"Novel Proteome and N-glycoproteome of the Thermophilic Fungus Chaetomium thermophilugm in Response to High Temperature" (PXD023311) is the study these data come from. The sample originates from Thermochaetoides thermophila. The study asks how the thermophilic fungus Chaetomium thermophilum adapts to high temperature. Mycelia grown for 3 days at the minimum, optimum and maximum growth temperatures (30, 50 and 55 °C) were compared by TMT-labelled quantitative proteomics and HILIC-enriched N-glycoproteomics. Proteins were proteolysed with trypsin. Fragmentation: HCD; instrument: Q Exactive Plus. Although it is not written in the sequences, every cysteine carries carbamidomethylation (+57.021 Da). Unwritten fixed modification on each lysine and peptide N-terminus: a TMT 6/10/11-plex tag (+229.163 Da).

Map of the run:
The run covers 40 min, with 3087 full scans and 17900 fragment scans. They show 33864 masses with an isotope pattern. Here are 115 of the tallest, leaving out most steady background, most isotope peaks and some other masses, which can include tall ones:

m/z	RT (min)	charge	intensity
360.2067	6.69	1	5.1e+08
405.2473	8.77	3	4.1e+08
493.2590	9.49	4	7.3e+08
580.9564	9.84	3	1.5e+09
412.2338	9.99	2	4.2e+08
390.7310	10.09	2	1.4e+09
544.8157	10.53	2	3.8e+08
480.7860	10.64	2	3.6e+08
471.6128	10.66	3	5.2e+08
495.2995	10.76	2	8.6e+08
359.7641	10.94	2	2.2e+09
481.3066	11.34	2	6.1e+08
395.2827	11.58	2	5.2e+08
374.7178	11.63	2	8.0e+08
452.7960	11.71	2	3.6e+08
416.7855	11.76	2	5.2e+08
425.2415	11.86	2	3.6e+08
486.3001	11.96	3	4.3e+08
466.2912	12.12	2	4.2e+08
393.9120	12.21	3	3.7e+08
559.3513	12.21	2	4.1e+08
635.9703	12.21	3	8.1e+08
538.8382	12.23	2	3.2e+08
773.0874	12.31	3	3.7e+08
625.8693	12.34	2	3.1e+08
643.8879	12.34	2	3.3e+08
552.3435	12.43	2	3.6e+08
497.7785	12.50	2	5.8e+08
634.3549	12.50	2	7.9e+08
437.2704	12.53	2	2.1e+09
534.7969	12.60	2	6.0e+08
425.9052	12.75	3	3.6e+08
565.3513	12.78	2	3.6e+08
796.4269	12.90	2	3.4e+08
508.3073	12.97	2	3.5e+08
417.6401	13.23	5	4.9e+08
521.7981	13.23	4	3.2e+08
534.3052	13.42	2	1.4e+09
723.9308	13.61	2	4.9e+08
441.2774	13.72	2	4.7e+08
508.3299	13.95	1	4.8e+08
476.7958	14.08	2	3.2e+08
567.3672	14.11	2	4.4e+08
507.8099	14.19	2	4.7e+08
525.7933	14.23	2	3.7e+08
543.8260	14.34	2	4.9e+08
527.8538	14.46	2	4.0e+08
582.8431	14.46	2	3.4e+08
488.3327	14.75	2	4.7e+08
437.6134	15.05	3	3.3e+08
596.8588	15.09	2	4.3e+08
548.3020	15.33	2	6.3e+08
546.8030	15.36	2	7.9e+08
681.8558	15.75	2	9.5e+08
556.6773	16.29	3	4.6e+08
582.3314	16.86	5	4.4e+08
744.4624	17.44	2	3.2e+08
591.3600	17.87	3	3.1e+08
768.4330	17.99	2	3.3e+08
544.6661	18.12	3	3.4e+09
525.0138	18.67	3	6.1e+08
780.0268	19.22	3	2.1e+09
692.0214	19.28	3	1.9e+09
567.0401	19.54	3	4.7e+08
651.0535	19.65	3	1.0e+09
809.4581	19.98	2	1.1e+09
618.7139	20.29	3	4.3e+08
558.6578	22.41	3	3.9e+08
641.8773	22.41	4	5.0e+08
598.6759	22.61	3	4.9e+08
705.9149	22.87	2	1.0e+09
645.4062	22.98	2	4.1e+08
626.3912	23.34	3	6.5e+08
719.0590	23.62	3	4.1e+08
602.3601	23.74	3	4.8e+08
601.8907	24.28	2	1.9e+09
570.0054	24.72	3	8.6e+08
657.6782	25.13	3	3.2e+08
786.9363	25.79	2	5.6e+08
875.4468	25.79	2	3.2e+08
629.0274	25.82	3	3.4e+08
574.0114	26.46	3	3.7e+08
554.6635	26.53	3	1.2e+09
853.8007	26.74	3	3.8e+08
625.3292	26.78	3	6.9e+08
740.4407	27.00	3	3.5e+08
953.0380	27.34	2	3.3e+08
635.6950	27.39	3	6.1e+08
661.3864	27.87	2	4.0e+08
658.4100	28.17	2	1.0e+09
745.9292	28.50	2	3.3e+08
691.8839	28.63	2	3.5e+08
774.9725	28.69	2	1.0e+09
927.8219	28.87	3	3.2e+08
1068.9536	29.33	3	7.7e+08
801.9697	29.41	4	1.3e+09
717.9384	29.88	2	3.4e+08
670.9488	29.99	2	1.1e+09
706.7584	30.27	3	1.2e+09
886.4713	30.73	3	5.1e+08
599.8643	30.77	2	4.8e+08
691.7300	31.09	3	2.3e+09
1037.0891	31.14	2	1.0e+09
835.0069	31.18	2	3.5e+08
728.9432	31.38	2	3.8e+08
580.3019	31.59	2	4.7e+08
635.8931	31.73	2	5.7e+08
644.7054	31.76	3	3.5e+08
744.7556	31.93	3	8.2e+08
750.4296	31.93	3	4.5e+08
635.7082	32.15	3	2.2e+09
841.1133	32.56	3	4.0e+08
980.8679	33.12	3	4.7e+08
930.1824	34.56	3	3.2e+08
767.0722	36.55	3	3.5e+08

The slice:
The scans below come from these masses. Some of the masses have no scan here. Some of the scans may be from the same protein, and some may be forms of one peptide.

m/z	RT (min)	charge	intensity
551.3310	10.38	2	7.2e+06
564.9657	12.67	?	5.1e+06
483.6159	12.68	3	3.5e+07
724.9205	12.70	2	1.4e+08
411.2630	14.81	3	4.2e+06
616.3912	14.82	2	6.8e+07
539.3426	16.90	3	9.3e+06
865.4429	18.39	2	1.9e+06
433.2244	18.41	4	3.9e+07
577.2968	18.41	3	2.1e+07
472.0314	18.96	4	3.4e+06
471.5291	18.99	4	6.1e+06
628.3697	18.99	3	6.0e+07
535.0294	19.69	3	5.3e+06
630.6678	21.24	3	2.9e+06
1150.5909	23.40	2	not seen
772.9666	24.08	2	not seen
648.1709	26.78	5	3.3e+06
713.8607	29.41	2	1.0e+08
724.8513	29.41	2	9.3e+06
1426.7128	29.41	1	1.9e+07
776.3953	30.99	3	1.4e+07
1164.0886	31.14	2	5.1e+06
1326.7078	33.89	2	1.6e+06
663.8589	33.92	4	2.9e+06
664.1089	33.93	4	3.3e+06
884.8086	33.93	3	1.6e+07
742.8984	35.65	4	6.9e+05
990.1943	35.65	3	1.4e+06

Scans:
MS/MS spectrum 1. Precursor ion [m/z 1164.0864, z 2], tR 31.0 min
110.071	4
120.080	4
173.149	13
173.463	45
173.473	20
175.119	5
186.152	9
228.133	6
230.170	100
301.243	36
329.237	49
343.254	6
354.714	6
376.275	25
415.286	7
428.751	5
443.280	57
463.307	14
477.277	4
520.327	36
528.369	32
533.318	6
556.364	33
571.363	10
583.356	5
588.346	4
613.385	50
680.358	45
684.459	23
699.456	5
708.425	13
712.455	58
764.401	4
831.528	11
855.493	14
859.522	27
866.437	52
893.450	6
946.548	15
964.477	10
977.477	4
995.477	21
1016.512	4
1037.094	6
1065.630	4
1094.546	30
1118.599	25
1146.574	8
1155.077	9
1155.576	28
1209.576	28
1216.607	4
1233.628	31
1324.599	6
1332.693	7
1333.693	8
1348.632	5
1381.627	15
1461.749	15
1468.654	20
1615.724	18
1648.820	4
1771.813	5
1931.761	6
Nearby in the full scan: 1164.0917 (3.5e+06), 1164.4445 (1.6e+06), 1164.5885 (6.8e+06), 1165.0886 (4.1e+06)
Ion assignments:
376.28	y1
463.31	y2
520.33	y3
680.36	y4
866.44	y5
995.48	y6
1094.55	y7
1209.58	y8
1324.60	y9
1381.63	y10
1468.65	y11
1615.72	y12
1771.81	y14
329.24	b1
443.28	b2
556.36	b3
613.39	b4
712.46	b5
859.52	b6
946.55	b7
1118.60	b9
1233.63	b10
1332.69	b11
1461.75	b12
977.48	y6-H2O
1216.61	b10-NH3
301.24	a1
415.29	a2
528.37	a3
684.46	a5
831.53	a6
1155.08	parent-H2O^2+
1155.58	parent-NH3^2+
228.13	int NL
120.08	imm(F)
230.17	cleaved tag
1333.69	b11 isotope
Match: VNLGVFSGDDVEWCGSK, 99%

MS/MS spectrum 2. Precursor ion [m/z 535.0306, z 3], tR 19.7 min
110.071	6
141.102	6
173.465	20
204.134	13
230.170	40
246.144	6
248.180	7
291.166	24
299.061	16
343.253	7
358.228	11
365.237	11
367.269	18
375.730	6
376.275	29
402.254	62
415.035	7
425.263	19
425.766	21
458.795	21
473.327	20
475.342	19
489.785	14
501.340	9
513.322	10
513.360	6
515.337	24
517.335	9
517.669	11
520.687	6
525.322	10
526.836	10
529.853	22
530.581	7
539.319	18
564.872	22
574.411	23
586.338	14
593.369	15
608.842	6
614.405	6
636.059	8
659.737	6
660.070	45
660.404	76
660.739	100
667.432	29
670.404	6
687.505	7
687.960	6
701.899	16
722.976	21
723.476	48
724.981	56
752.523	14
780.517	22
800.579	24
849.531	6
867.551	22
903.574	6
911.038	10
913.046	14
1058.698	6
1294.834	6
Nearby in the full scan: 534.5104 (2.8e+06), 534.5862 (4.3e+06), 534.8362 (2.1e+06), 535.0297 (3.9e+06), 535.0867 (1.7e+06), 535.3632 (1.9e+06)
Ion assignments:
376.28	y1
475.34	y2
574.41	y3
800.58	y5
402.25	b3^2+
458.80	b4^2+
515.34	b5^2+
564.87	b6^2+
614.41	b7^2+
230.17	cleaved tag
Match: TKDLIVVK, 99%

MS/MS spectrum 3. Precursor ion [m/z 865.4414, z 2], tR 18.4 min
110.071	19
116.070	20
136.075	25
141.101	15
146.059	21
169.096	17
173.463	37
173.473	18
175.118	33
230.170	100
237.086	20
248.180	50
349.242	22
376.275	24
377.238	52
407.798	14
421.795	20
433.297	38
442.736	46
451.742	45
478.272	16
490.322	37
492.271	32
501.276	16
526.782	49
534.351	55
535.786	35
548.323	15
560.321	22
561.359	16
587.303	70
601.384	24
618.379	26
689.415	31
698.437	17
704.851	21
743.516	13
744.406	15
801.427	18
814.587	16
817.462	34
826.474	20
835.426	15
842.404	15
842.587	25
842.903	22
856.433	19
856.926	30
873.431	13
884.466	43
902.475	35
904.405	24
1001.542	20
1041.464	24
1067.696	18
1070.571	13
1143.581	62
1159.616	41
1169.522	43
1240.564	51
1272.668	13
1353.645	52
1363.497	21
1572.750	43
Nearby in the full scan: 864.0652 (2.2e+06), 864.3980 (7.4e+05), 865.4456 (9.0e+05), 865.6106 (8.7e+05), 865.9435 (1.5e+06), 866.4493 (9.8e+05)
Ion assignments:
175.12	y1
587.30	y4
904.41	y7
1041.46	y8
1169.52	y10
1240.56	y11
1353.65	y12
377.24	b1
490.32	b2
561.36	b3
618.38	b4
689.42	b5
826.47	b6
1143.58	b9
704.85	b11^2+
349.24	a1
856.43	parent-H2O^2+
856.93	parent-NH3^2+
110.07	imm(H)
230.17	cleaved tag
Match: FLAGAHAMDQHFR, 99%

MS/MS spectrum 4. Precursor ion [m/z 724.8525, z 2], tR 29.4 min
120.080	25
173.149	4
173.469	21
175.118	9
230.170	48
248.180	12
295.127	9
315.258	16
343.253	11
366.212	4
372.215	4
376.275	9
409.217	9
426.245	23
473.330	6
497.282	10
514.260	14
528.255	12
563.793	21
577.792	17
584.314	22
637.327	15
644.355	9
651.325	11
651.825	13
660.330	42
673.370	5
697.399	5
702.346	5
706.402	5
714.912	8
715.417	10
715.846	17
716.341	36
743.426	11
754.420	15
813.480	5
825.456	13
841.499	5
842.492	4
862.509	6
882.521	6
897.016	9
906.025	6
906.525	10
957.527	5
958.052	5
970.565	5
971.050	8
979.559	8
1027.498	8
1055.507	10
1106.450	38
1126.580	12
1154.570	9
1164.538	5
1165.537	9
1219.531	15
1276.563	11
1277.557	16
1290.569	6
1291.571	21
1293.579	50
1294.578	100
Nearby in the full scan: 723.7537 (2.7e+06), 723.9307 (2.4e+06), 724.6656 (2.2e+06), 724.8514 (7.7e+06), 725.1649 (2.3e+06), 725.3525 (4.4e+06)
Ion assignments: nothing assigned
Match: no reliable match

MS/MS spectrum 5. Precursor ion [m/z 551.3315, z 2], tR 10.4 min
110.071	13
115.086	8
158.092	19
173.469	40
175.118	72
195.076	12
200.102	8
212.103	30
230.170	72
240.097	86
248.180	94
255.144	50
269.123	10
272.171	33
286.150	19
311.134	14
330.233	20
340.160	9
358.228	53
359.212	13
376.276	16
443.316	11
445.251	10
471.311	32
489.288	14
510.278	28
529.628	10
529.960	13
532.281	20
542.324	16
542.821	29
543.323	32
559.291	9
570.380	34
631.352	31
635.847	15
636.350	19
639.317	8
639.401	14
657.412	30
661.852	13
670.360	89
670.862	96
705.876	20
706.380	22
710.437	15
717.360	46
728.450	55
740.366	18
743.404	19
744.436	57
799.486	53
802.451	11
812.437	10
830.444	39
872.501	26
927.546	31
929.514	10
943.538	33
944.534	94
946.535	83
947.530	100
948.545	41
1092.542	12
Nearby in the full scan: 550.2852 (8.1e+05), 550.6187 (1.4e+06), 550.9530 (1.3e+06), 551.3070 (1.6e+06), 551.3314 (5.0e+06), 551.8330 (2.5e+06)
Ion assignments:
175.12	y1
445.25	y4
532.28	y5
631.35	y6
744.44	y7
358.23	b1
471.31	b2
570.38	b3
657.41	b4
728.45	b5
799.49	b6
927.55	b7
158.09	y1-NH3
286.15	y2-NH3
639.40	b4-H2O
710.44	b5-H2O
330.23	a1
443.32	a2
542.32	parent-H2O^2+
542.82	parent-NH3^2+
230.17	cleaved tag
543.32	parent-NH3^2+ isotope
Match: QIVSAAQR, 99%

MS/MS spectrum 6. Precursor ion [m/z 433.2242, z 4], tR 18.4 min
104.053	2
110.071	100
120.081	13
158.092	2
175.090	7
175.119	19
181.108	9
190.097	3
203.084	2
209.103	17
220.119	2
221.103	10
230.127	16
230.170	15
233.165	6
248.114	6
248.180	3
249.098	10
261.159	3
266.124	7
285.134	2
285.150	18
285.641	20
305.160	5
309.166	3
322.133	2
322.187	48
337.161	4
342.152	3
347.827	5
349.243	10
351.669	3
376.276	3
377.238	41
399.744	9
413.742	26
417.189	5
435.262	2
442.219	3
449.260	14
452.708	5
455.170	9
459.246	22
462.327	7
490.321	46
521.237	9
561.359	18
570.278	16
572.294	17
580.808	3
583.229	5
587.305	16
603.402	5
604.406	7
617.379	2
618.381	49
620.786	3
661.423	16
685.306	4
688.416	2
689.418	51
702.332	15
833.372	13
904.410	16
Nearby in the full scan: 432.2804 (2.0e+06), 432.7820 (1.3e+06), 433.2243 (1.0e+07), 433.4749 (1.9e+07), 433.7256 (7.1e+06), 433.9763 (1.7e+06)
The same neutral mass as scan 3, at another charge and at about the same time. Recurring here: scan 3's b1, b2, b3, b4, b5, y1, y4 and y7.
Ion assignments:
175.12	y1
322.19	y2
459.25	y3
230.13	y3^2+
587.31	y4
702.33	y5
351.67	y5^2+
833.37	y6
417.19	y6^2+
904.41	y7
452.71	y7^2+
521.24	y8^2+
347.83	y8^3+
620.79	y11^2+
377.24	b1
490.32	b2
561.36	b3
618.38	b4
689.42	b5
413.74	b6^2+
449.26	b7^2+
572.29	b9^2+
158.09	y1-NH3
305.16	y2-NH3
442.22	y3-NH3
570.28	y4-NH3
285.64	y4-NH3^2+
685.31	y5-NH3
349.24	a1
462.33	a2
661.42	a5
175.09	int AM-CO
181.11	int AH-CO
203.08	int AM
209.10	int AH
266.12	int QH
285.13	int HF
337.16	int AGAH
455.17	int HAMD
104.05	imm(M)
110.07	imm(H)
120.08	imm(F)
230.17	cleaved tag
Match: FLAGAHAMDQHFR, 99%

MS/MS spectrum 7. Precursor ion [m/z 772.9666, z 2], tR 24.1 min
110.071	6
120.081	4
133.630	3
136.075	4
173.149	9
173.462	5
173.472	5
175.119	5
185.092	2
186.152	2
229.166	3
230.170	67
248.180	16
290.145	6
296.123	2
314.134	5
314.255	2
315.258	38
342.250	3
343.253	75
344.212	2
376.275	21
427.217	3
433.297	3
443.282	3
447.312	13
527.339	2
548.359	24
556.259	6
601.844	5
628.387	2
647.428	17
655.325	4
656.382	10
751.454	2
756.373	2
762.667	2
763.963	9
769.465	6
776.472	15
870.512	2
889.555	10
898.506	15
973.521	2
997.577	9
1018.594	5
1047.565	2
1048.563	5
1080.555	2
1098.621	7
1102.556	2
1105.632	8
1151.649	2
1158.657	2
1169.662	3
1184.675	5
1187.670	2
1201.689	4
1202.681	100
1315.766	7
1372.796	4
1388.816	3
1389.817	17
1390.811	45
Ion assignments:
376.28	y1
447.31	y2
548.36	y3
647.43	y4
776.47	y5
889.56	y6
1018.59	y7
1105.63	y8
1202.68	y9
601.84	y9^2+
343.25	b1
527.34	b3
656.38	b4
769.47	b5
898.51	b6
997.58	b7
1098.62	b8
1169.66	b9
1184.68	y9-H2O
751.45	b5-H2O
1151.65	b9-H2O
315.26	a1
628.39	a4
870.51	a6
763.96	parent-H2O^2+
185.09	int PS
296.12	int PSE-H2O
314.13	int PSE
427.22	int PSEL
556.26	int PSELE
655.33	int PSELEV
230.17	cleaved tag
Match: LPSELEVTAK, 99%

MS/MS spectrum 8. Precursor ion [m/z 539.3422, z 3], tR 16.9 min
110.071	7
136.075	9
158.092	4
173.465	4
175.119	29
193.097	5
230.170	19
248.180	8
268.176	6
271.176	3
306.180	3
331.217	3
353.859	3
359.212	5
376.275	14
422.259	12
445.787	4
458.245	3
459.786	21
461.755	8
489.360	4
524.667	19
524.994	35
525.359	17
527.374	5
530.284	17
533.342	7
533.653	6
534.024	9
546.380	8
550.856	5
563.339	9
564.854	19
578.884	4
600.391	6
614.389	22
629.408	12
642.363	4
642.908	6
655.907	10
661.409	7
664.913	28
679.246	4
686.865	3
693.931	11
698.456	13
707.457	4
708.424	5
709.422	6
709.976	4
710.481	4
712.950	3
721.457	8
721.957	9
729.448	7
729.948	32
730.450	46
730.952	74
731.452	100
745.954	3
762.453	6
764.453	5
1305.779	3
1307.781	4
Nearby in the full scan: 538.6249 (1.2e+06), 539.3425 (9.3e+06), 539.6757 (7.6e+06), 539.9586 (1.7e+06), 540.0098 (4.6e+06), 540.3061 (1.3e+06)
Ion assignments:
175.12	y1
698.46	y6
578.88	y8^2+
629.41	y9^2+
359.21	b1
459.79	b4^2+
564.85	b6^2+
614.39	b7^2+
664.91	b8^2+
721.46	b9^2+
158.09	y1-NH3
271.18	y2-NH3
655.91	b8-H2O^2+
331.22	a1
533.34	parent-H2O^3+
230.17	cleaved tag
721.96	b9^2+ isotope
Match: ETTKPLVTLR, 99%

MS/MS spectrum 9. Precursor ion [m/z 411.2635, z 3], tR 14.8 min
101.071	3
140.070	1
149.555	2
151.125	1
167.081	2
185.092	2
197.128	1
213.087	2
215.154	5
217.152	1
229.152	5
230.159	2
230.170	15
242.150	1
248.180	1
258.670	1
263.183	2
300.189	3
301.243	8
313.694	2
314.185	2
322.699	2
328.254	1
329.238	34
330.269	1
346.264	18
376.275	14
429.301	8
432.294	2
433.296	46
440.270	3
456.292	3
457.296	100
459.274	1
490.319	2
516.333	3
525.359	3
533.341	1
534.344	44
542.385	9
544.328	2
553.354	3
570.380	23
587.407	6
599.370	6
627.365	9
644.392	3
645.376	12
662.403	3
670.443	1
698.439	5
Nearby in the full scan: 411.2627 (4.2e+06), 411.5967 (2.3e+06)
Ion assignments:
376.28	y1
433.30	y2
217.15	y2^2+
534.34	y3
662.40	y4
329.24	b1
457.30	b2
570.38	b3
698.44	b4
516.33	y3-H2O
258.67	y3-H2O^2+
644.39	y4-H2O
645.38	y4-NH3
322.70	y4-H2O^2+
440.27	b2-NH3
553.35	b3-NH3
301.24	a1
429.30	a2
542.39	a3
670.44	a4
242.15	int QL
101.07	imm(Q)
230.17	cleaved tag
Match: VQLQTGK, 99%

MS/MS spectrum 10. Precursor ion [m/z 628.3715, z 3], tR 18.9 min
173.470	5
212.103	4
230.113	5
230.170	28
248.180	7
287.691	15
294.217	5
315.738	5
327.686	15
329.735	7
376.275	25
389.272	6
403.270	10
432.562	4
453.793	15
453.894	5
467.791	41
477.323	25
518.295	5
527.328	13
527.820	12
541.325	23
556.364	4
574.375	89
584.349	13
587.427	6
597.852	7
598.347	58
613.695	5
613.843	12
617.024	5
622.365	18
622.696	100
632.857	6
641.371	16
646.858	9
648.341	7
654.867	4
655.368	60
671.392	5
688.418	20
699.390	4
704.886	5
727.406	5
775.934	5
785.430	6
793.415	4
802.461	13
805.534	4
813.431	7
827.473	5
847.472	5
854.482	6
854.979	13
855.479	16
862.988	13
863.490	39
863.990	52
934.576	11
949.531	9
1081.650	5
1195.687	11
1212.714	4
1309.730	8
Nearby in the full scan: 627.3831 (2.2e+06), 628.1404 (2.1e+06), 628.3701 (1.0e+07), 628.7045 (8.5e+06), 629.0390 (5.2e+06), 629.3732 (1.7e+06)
Ion assignments:
376.28	y1
477.32	y2
574.38	y3
287.69	y3^2+
688.42	y4
802.46	y5
949.53	y6
587.43	b1
294.22	b1^2+
329.74	b2^2+
805.53	b3
403.27	b3^2+
934.58	b4
467.79	b4^2+
1081.65	b5
541.33	b5^2+
1195.69	b6
598.35	b6^2+
1309.73	b7
655.37	b7^2+
556.36	y3-H2O
671.39	y4-NH3
785.43	y5-NH3
646.86	b7-NH3^2+
622.37	parent-H2O^3+
622.70	parent-NH3^3+
212.10	int NP
230.17	cleaved tag
Match: KAFEFNNPTK, 99%

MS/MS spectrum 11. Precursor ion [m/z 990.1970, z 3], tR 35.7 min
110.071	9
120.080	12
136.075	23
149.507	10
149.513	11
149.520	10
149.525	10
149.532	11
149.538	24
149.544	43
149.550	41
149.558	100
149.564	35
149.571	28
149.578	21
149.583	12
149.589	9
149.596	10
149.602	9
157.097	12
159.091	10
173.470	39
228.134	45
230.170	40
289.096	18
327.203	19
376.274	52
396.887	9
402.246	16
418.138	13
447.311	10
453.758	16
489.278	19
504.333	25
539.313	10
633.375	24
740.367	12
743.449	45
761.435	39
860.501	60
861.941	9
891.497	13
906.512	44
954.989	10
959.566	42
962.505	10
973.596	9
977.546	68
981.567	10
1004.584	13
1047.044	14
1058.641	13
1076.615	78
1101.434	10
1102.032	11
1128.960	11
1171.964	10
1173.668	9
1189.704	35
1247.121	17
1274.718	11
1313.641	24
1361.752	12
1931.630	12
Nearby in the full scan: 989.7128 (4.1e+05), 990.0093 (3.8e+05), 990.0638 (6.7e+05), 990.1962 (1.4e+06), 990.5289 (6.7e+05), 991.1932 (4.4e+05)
Ion assignments:
376.27	y1
504.33	y2
633.38	y3
761.44	y4
860.50	y5
959.57	y6
1058.64	y7
1173.67	y8
1274.72	y9
1361.75	y10
743.45	b5
906.51	b6
977.55	b7
1076.62	b8
1189.70	b9
327.20	int VVQ
418.14	int CQE
136.08	imm(Y)
230.17	cleaved tag
Match: ALESLYAVLCQESTDVVVQEQK as its M+1 isotope, 99%

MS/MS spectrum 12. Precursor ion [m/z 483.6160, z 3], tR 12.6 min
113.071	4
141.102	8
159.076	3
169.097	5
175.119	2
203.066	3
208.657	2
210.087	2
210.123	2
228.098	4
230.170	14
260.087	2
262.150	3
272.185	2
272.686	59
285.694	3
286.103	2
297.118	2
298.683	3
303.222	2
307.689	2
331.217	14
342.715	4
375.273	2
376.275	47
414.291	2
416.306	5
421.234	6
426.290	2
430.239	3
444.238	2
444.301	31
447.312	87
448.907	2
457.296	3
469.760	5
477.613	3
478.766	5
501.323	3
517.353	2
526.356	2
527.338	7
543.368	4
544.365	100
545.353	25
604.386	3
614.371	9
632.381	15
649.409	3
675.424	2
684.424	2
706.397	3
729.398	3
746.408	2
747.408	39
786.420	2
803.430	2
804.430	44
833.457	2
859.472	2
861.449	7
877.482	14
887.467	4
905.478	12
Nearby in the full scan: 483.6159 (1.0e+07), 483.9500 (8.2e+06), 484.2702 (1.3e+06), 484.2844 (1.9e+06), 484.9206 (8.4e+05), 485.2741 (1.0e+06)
Ion assignments:
376.28	y1
447.31	y2
544.37	y3
272.69	y3^2+
331.22	b1
444.30	b2
545.35	b3
632.38	b4
747.41	b5
804.43	b6
905.48	b7
526.36	y3-H2O
684.42	y5-H2O
342.72	y5-H2O^2+
444.24	y7-NH3^2+
426.29	b2-H2O
527.34	b3-H2O
614.37	b4-H2O
729.40	b5-H2O
786.42	b6-H2O
887.47	b7-H2O
303.22	a1
416.31	a2
517.35	a3
604.39	a4
877.48	a7
477.61	parent-H2O^3+
141.10	int PA-CO
159.08	int GT
169.10	int PA
203.07	int SD
260.09	int SDG
230.17	cleaved tag
Match: TITSDGTPAK, 99%

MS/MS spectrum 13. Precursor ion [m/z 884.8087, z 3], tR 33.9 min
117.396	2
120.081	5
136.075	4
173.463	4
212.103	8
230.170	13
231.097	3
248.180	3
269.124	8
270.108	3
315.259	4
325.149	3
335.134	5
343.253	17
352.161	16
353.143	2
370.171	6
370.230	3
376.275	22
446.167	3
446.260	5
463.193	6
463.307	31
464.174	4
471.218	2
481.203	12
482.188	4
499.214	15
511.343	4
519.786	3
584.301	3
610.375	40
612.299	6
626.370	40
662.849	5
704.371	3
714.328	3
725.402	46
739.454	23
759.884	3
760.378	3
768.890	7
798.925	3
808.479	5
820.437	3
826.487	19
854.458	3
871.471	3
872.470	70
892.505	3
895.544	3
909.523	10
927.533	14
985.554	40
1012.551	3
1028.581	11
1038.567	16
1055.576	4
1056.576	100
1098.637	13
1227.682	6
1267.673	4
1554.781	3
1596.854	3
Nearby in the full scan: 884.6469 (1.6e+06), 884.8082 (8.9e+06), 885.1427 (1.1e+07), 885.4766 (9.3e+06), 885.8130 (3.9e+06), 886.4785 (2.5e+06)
Ion assignments:
376.28	y1
463.31	y2
610.38	y3
725.40	y4
872.47	y5
985.55	y6
1098.64	y7
1227.68	y8
1596.85	y12
798.93	y12^2+
343.25	b1
511.34	b3
626.37	b4
739.45	b5
826.49	b6
927.53	b7
1056.58	b8
1267.67	b10
1554.78	b13
854.46	y5-H2O
808.48	b6-H2O
909.52	b7-H2O
1038.57	b8-H2O
315.26	a1
1028.58	a8
212.10	int PN
231.10	int TE
269.12	int PNG
370.17	int PNGT
499.21	int PNGTE
612.30	int PNGTEI
120.08	imm(F)
230.17	cleaved tag
Match: LPADISTEPNGTEILFDFSK, 99%

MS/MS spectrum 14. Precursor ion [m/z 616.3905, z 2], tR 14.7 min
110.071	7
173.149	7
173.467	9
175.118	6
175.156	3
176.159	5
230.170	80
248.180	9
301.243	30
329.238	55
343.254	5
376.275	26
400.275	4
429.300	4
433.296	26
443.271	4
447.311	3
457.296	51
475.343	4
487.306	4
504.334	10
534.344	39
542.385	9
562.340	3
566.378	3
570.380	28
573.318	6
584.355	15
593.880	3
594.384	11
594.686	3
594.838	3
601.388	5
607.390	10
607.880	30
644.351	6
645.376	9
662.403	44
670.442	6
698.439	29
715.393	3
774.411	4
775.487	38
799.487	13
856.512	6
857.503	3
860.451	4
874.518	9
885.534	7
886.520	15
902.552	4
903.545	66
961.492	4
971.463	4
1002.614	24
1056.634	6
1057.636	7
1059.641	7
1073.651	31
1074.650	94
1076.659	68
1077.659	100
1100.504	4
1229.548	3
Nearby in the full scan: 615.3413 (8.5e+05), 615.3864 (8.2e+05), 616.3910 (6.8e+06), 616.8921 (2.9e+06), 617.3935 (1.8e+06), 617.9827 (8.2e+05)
Same neutral mass as scan 9, at another charge and at about the same time. The peaks in common include that scan's b1, b2, b3, b4, y1, y2, y3 and y4.
Ion assignments:
376.28	y1
433.30	y2
534.34	y3
662.40	y4
775.49	y5
903.55	y6
329.24	b1
457.30	b2
570.38	b3
698.44	b4
799.49	b5
856.51	b6
645.38	y4-NH3
885.53	y6-H2O
886.52	y6-NH3
443.27	y6-H2O^2+
301.24	a1
429.30	a2
542.39	a3
670.44	a4
607.39	parent-H2O^2+
607.88	parent-NH3^2+
230.17	cleaved tag
Match: VQLQTGK, 99%

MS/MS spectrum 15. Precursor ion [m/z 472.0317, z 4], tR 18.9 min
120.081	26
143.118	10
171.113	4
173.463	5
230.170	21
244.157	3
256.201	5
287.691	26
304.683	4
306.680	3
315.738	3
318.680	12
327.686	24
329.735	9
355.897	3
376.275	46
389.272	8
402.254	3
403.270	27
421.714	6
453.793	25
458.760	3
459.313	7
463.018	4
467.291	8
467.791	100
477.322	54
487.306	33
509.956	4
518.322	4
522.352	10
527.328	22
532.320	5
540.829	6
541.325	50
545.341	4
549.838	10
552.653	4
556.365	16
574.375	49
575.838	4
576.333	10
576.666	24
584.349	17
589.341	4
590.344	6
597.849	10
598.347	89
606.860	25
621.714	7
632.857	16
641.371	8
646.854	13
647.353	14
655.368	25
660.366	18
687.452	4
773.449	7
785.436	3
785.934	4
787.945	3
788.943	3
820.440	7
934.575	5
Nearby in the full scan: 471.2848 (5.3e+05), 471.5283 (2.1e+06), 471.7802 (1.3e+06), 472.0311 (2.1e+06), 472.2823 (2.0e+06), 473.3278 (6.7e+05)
Ion assignments:
376.28	y1
477.32	y2
574.38	y3
287.69	y3^2+
329.74	b2^2+
403.27	b3^2+
934.58	b4
467.79	b4^2+
541.33	b5^2+
598.35	b6^2+
655.37	b7^2+
459.31	y2-H2O
556.37	y3-H2O
785.44	y5-NH3
532.32	b5-H2O^2+
589.34	b6-H2O^2+
646.85	b7-NH3^2+
120.08	imm(F)
230.17	cleaved tag
647.35	b7-NH3^2+ isotope
Match: KAFEFNNPTK as its M+2 isotope, 99%

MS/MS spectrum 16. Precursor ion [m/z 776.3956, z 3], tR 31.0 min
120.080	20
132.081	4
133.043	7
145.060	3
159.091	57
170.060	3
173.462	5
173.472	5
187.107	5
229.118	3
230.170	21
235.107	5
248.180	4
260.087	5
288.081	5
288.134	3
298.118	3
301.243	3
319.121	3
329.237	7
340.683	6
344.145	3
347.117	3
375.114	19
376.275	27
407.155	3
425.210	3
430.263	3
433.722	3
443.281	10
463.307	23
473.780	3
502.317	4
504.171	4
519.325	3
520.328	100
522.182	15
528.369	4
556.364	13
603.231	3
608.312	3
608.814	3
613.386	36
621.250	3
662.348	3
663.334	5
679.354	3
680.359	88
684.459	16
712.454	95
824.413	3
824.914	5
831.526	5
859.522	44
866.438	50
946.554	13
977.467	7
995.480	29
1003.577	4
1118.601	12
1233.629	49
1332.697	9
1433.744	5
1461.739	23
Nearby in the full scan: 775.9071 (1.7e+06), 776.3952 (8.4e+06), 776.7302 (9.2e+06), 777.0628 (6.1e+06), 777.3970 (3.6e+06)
Same neutral mass as scan 1, at another charge and at about the same time. The peaks in common include scan 1's b11, b12, y1, y2, y3, y4, y5 and y6.
Ion assignments:
376.28	y1
463.31	y2
520.33	y3
680.36	y4
340.68	y4^2+
866.44	y5
433.72	y5^2+
995.48	y6
329.24	b1
443.28	b2
556.36	b3
613.39	b4
712.45	b5
859.52	b6
946.55	b7
1003.58	b8
1118.60	b9
1233.63	b10
1332.70	b11
1461.74	b12
502.32	y3-H2O
662.35	y4-H2O
663.33	y4-NH3
425.21	y5-NH3^2+
977.47	y6-H2O
301.24	a1
528.37	a3
684.46	a5
831.53	a6
1433.74	a12
145.06	int SG
229.12	int VE
235.11	int FS
260.09	int SGD
288.08	int GDD
319.12	int WC-CO
344.15	int DVE
347.12	int WC
375.11	int SGDD
407.16	int FSGD
120.08	imm(F)
133.04	imm(C(cam))
159.09	imm(W)
230.17	cleaved tag
Match: VNLGVFSGDDVEWCGSK, 99%

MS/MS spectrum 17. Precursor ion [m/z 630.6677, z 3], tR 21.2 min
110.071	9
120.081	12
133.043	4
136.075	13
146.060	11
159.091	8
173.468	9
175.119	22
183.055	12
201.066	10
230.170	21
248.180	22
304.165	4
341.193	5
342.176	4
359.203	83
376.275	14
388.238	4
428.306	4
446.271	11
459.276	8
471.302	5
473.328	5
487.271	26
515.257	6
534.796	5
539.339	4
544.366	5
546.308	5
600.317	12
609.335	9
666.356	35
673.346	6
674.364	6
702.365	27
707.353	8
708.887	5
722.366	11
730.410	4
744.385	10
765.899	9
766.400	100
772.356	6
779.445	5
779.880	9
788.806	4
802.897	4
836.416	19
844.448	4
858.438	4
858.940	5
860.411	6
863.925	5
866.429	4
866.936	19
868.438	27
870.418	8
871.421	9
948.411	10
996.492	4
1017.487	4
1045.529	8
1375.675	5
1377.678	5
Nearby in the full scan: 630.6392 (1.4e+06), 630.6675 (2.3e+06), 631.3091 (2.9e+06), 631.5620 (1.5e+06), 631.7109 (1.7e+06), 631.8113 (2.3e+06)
Ion assignments:
175.12	y1
359.20	y3
702.37	y9^2+
487.27	b3
673.35	b4
744.39	b5
708.89	b8^2+
766.40	b9^2+
858.44	b11^2+
341.19	y3-H2O
342.18	y3-NH3
600.32	y8-H2O^2+
459.28	a3
159.09	imm(W)
230.17	cleaved tag
858.94	b11^2+ isotope
Match: AADWAWEKDPSR, 99%

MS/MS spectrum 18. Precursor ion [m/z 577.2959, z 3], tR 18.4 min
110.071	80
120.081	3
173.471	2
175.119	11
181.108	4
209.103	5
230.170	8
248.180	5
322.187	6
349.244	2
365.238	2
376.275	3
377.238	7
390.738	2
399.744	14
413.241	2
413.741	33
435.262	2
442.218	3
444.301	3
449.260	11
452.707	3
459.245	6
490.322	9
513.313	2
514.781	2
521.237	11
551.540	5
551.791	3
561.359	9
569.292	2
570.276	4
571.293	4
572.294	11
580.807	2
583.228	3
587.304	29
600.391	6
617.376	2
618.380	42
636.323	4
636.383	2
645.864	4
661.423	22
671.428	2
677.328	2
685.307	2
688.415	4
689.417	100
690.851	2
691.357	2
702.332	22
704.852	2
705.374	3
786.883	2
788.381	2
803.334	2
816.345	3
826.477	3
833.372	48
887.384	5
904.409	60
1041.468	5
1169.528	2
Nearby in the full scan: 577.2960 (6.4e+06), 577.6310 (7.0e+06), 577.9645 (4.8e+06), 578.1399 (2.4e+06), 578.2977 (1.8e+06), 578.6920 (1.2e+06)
Same neutral mass as scan 6, in a different charge state and at about the same time. Recurring here: that scan's y2, y3, y4, y5, y6, y7, y7^2+ and y8^2+.
Ion assignments:
175.12	y1
322.19	y2
459.25	y3
587.30	y4
702.33	y5
833.37	y6
904.41	y7
452.71	y7^2+
1041.47	y8
521.24	y8^2+
1169.53	y10
677.33	y12^2+
377.24	b1
490.32	b2
561.36	b3
618.38	b4
689.42	b5
826.48	b6
413.74	b6^2+
449.26	b7^2+
514.78	b8^2+
572.29	b9^2+
636.32	b10^2+
704.85	b11^2+
442.22	y3-NH3
569.29	y4-H2O
570.28	y4-NH3
685.31	y5-NH3
816.35	y6-NH3
887.38	y7-NH3
349.24	a1
661.42	a5
571.29	parent-H2O^3+
181.11	int AH-CO
209.10	int AH
110.07	imm(H)
120.08	imm(F)
230.17	cleaved tag
Match: FLAGAHAMDQHFR, 99%

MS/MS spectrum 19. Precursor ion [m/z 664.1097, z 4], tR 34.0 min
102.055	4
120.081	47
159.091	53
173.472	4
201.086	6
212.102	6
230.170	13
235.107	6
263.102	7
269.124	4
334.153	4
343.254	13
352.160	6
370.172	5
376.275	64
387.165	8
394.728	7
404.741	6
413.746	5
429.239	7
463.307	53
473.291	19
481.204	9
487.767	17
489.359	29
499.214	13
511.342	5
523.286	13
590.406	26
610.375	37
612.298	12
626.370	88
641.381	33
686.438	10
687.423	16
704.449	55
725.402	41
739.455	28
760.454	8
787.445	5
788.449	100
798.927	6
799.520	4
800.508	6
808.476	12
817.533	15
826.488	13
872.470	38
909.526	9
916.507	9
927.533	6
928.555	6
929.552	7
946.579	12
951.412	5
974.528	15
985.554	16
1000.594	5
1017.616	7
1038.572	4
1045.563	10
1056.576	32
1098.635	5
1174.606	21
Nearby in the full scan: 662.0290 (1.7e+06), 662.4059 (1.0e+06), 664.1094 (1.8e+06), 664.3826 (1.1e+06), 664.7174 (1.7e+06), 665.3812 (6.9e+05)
Ion assignments:
376.28	y1
463.31	y2
610.38	y3
725.40	y4
872.47	y5
985.55	y6
1098.64	y7
798.93	y12^2+
343.25	b1
511.34	b3
626.37	b4
739.46	b5
826.49	b6
927.53	b7
1056.58	b8
808.48	b6-H2O
909.53	b7-H2O
1038.57	b8-H2O
212.10	int PN
235.11	int FS
263.10	int FD
269.12	int PNG
370.17	int PNGT
499.21	int PNGTE
612.30	int PNGTEI
102.06	imm(E)
120.08	imm(F)
230.17	cleaved tag
Match: LPADISTEPNGTEILFDFSK as its M+1 isotope, 98%

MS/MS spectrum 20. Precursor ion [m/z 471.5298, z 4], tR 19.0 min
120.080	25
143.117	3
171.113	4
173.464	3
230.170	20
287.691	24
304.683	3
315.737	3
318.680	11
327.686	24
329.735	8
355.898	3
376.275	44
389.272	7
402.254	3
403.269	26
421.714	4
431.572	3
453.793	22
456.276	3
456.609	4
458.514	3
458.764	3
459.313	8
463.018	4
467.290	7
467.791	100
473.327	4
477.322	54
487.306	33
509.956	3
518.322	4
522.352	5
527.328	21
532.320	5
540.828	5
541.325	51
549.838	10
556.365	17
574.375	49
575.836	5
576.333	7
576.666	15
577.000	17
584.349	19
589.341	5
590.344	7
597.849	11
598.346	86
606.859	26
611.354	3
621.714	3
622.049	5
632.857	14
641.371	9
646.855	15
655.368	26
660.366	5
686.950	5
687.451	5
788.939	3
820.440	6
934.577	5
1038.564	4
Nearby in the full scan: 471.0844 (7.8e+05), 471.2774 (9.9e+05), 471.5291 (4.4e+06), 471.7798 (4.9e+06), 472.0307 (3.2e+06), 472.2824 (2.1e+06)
Same neutral mass as scan 10, in a different charge state and at about the same time. The peaks in common include that scan's b4^2+, b5^2+, b6^2+, b7^2+, y1, y2, y3 and y3^2+.
Ion assignments:
376.28	y1
477.32	y2
574.38	y3
287.69	y3^2+
329.74	b2^2+
403.27	b3^2+
934.58	b4
467.79	b4^2+
541.33	b5^2+
598.35	b6^2+
655.37	b7^2+
459.31	y2-H2O
556.37	y3-H2O
532.32	b5-H2O^2+
589.34	b6-H2O^2+
646.86	b7-NH3^2+
120.08	imm(F)
230.17	cleaved tag
Match: KAFEFNNPTK, 99%

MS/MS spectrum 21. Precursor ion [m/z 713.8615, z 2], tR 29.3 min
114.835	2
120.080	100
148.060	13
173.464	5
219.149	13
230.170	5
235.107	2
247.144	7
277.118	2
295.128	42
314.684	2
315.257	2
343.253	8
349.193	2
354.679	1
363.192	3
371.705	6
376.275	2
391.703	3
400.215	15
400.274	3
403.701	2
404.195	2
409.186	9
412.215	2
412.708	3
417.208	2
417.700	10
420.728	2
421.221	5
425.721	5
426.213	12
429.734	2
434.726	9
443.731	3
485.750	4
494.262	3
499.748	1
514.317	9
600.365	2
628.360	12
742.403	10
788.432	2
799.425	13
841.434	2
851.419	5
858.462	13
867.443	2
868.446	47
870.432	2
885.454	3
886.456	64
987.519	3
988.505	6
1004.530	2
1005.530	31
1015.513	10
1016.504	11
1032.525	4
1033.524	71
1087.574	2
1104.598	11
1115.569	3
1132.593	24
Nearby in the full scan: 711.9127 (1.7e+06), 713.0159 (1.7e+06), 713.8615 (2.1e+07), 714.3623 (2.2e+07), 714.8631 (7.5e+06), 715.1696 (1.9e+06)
Ion assignments:
148.06	y1
295.13	y2
343.25	b1
400.27	b2
514.32	b3
628.36	b4
742.40	b5
799.43	b6
886.46	b7
1033.52	b8
1132.59	b9
277.12	y2-H2O
868.45	b7-H2O
1015.51	b8-H2O
1016.50	b8-NH3
1115.57	b9-NH3
315.26	a1
600.37	a4
858.46	a7
1005.53	a8
1104.60	a9
219.15	int FV-CO
235.11	int SF
247.14	int FV
120.08	imm(F)
230.17	cleaved tag
Match: IGNNNGSFVFE, 99%

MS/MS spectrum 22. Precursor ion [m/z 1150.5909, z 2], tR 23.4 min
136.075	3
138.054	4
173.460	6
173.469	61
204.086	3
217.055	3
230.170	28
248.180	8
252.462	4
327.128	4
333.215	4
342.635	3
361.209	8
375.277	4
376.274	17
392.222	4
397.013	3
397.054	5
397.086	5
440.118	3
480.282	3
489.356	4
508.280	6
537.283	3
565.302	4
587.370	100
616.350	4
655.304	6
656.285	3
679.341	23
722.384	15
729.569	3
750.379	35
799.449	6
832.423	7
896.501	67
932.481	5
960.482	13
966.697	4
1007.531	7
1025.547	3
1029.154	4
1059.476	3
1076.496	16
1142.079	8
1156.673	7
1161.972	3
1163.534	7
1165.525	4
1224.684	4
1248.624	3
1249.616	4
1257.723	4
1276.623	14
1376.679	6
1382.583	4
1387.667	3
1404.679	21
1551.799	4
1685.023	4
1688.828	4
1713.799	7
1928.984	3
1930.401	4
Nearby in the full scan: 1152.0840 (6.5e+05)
Ion assignments:
376.27	y1
587.37	y3
799.45	y5
896.50	y6
1224.68	y9
361.21	b1
508.28	b2
565.30	b3
679.34	b4
750.38	b5
1076.50	b9
1163.53	b10
1276.62	b11
1404.68	b12
1713.80	b15
1007.53	y7-NH3
1059.48	b9-NH3
1387.67	b12-NH3
333.22	a1
480.28	a2
722.38	a5
1248.62	a11
1376.68	a12
1142.08	parent-NH3^2+
327.13	int DPN
230.17	cleaved tag
Match: MFGNAPGGDSIQPPDPNK, 99%

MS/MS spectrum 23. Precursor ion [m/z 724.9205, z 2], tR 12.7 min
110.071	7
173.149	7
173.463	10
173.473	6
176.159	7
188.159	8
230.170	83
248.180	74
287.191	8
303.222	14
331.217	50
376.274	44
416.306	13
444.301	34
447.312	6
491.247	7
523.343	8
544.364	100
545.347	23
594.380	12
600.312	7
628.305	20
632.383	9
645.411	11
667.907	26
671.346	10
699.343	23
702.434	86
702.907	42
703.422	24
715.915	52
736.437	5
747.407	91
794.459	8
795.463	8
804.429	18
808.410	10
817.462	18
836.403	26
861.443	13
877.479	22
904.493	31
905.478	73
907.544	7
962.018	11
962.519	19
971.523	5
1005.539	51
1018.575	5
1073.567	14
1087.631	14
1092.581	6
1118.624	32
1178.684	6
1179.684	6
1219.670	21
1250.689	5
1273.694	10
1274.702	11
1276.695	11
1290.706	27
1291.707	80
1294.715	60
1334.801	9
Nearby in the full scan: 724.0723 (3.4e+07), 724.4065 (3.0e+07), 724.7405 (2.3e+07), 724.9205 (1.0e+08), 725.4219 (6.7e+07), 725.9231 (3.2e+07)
Same neutral mass as scan 12, in a different charge state and at about the same time. Shared peaks include that scan's b3, b4, b5, b6, b7, y1, y2 and y3.
Ion assignments:
376.27	y1
447.31	y2
544.36	y3
645.41	y4
702.43	y5
817.46	y6
904.49	y7
1005.54	y8
1118.62	y9
331.22	b1
444.30	b2
545.35	b3
632.38	b4
747.41	b5
804.43	b6
905.48	b7
1073.57	b9
303.22	a1
416.31	a2
877.48	a7
715.92	parent-H2O^2+
230.17	cleaved tag
Match: TITSDGTPAK, 99%

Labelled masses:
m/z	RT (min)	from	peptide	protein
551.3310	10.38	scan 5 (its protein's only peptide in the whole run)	QIVSAAQR	t-SNARE coiled-coil homology domain-containing protein (G0S0W7) (rests on one peptide)
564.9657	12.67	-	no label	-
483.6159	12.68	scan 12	TITSDGTPAK	Glucose-6-phosphate isomerase (G0S6P5)
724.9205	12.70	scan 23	TITSDGTPAK	Glucose-6-phosphate isomerase (G0S6P5)
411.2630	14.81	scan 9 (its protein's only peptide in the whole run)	VQLQTGK	Putative mitochondrial 2-oxodicarboxylate carrier protein (G0SAH7) (rests on one peptide)
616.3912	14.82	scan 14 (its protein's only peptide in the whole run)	VQLQTGK	Putative mitochondrial 2-oxodicarboxylate carrier protein (G0SAH7) (rests on one peptide)
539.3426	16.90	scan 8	ETTKPLVTLR	Alpha-mannosidase (G0SGP6)
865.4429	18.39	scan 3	FLAGAHAMDQHFR	Glucose-6-phosphate isomerase (G0S6P5)
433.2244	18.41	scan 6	FLAGAHAMDQHFR	Glucose-6-phosphate isomerase (G0S6P5)
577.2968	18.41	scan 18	FLAGAHAMDQHFR	Glucose-6-phosphate isomerase (G0S6P5)
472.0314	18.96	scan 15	KAFEFNNPTK as its M+2 isotope	Alpha-mannosidase (G0SGP6)
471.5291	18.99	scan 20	KAFEFNNPTK	Alpha-mannosidase (G0SGP6)
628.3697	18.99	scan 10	KAFEFNNPTK	Alpha-mannosidase (G0SGP6)
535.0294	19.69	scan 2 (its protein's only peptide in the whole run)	TKDLIVVK	EKC/KEOPS complex subunit CGI121 (G0SI63) (rests on one peptide)
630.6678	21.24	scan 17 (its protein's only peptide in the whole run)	AADWAWEKDPSR	Phosphodiesterase (G0S6J4) (rests on one peptide)
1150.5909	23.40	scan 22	MFGNAPGGDSIQPPDPNK	Alpha-mannosidase (G0SGP6)
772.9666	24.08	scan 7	LPSELEVTAK	Acid phosphatase-like protein (G0SFT1)
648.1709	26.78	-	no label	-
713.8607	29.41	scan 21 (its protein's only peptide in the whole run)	IGNNNGSFVFE	Cyanovirin-N domain-containing protein (G0S3H9) (rests on one peptide)
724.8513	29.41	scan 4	no label	-
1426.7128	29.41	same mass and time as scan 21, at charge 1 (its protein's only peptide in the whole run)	IGNNNGSFVFE	Cyanovirin-N domain-containing protein (G0S3H9) (rests on one peptide)
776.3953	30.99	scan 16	VNLGVFSGDDVEWCGSK	Acid phosphatase-like protein (G0SFT1)
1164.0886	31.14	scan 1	VNLGVFSGDDVEWCGSK	Acid phosphatase-like protein (G0SFT1)
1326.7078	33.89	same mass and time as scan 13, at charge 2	LPADISTEPNGTEILFDFSK	Glucose-6-phosphate isomerase (G0S6P5)
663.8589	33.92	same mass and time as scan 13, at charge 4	LPADISTEPNGTEILFDFSK	Glucose-6-phosphate isomerase (G0S6P5)
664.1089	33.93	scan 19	LPADISTEPNGTEILFDFSK as its M+1 isotope	Glucose-6-phosphate isomerase (G0S6P5)
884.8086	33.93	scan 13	LPADISTEPNGTEILFDFSK	Glucose-6-phosphate isomerase (G0S6P5)
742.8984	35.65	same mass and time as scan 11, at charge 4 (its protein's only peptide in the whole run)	ALESLYAVLCQESTDVVVQEQK as its M+1 isotope	Uncharacterized protein (G0S1G7) (rests on one peptide)
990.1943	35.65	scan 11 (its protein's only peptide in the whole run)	ALESLYAVLCQESTDVVVQEQK as its M+1 isotope	Uncharacterized protein (G0S1G7) (rests on one peptide)

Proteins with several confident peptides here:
- Scans 1, 7 and 16: 2 peptides of Acid phosphatase-like protein (CTHT_0072020, G0SFT1, Chaetomium thermophilum). These scans cover residues 633-649 and 651-660 of its 698 residues.
- Scans 3, 6, 12, 13, 18, 19 and 23: 3 peptides of Glucose-6-phosphate isomerase (CTHT_0035120, G0S6P5, Chaetomium thermophilum). These scans cover residues 46-65, 307-319 and 374-383 of its 562 residues.
- Scans 8, 10, 15, 20 and 22: 3 peptides of Alpha-mannosidase (CTHT_0067100, G0SGP6, Chaetomium thermophilum). These scans cover residues 177-194, 702-711 and 954-963 of its 1079 residues.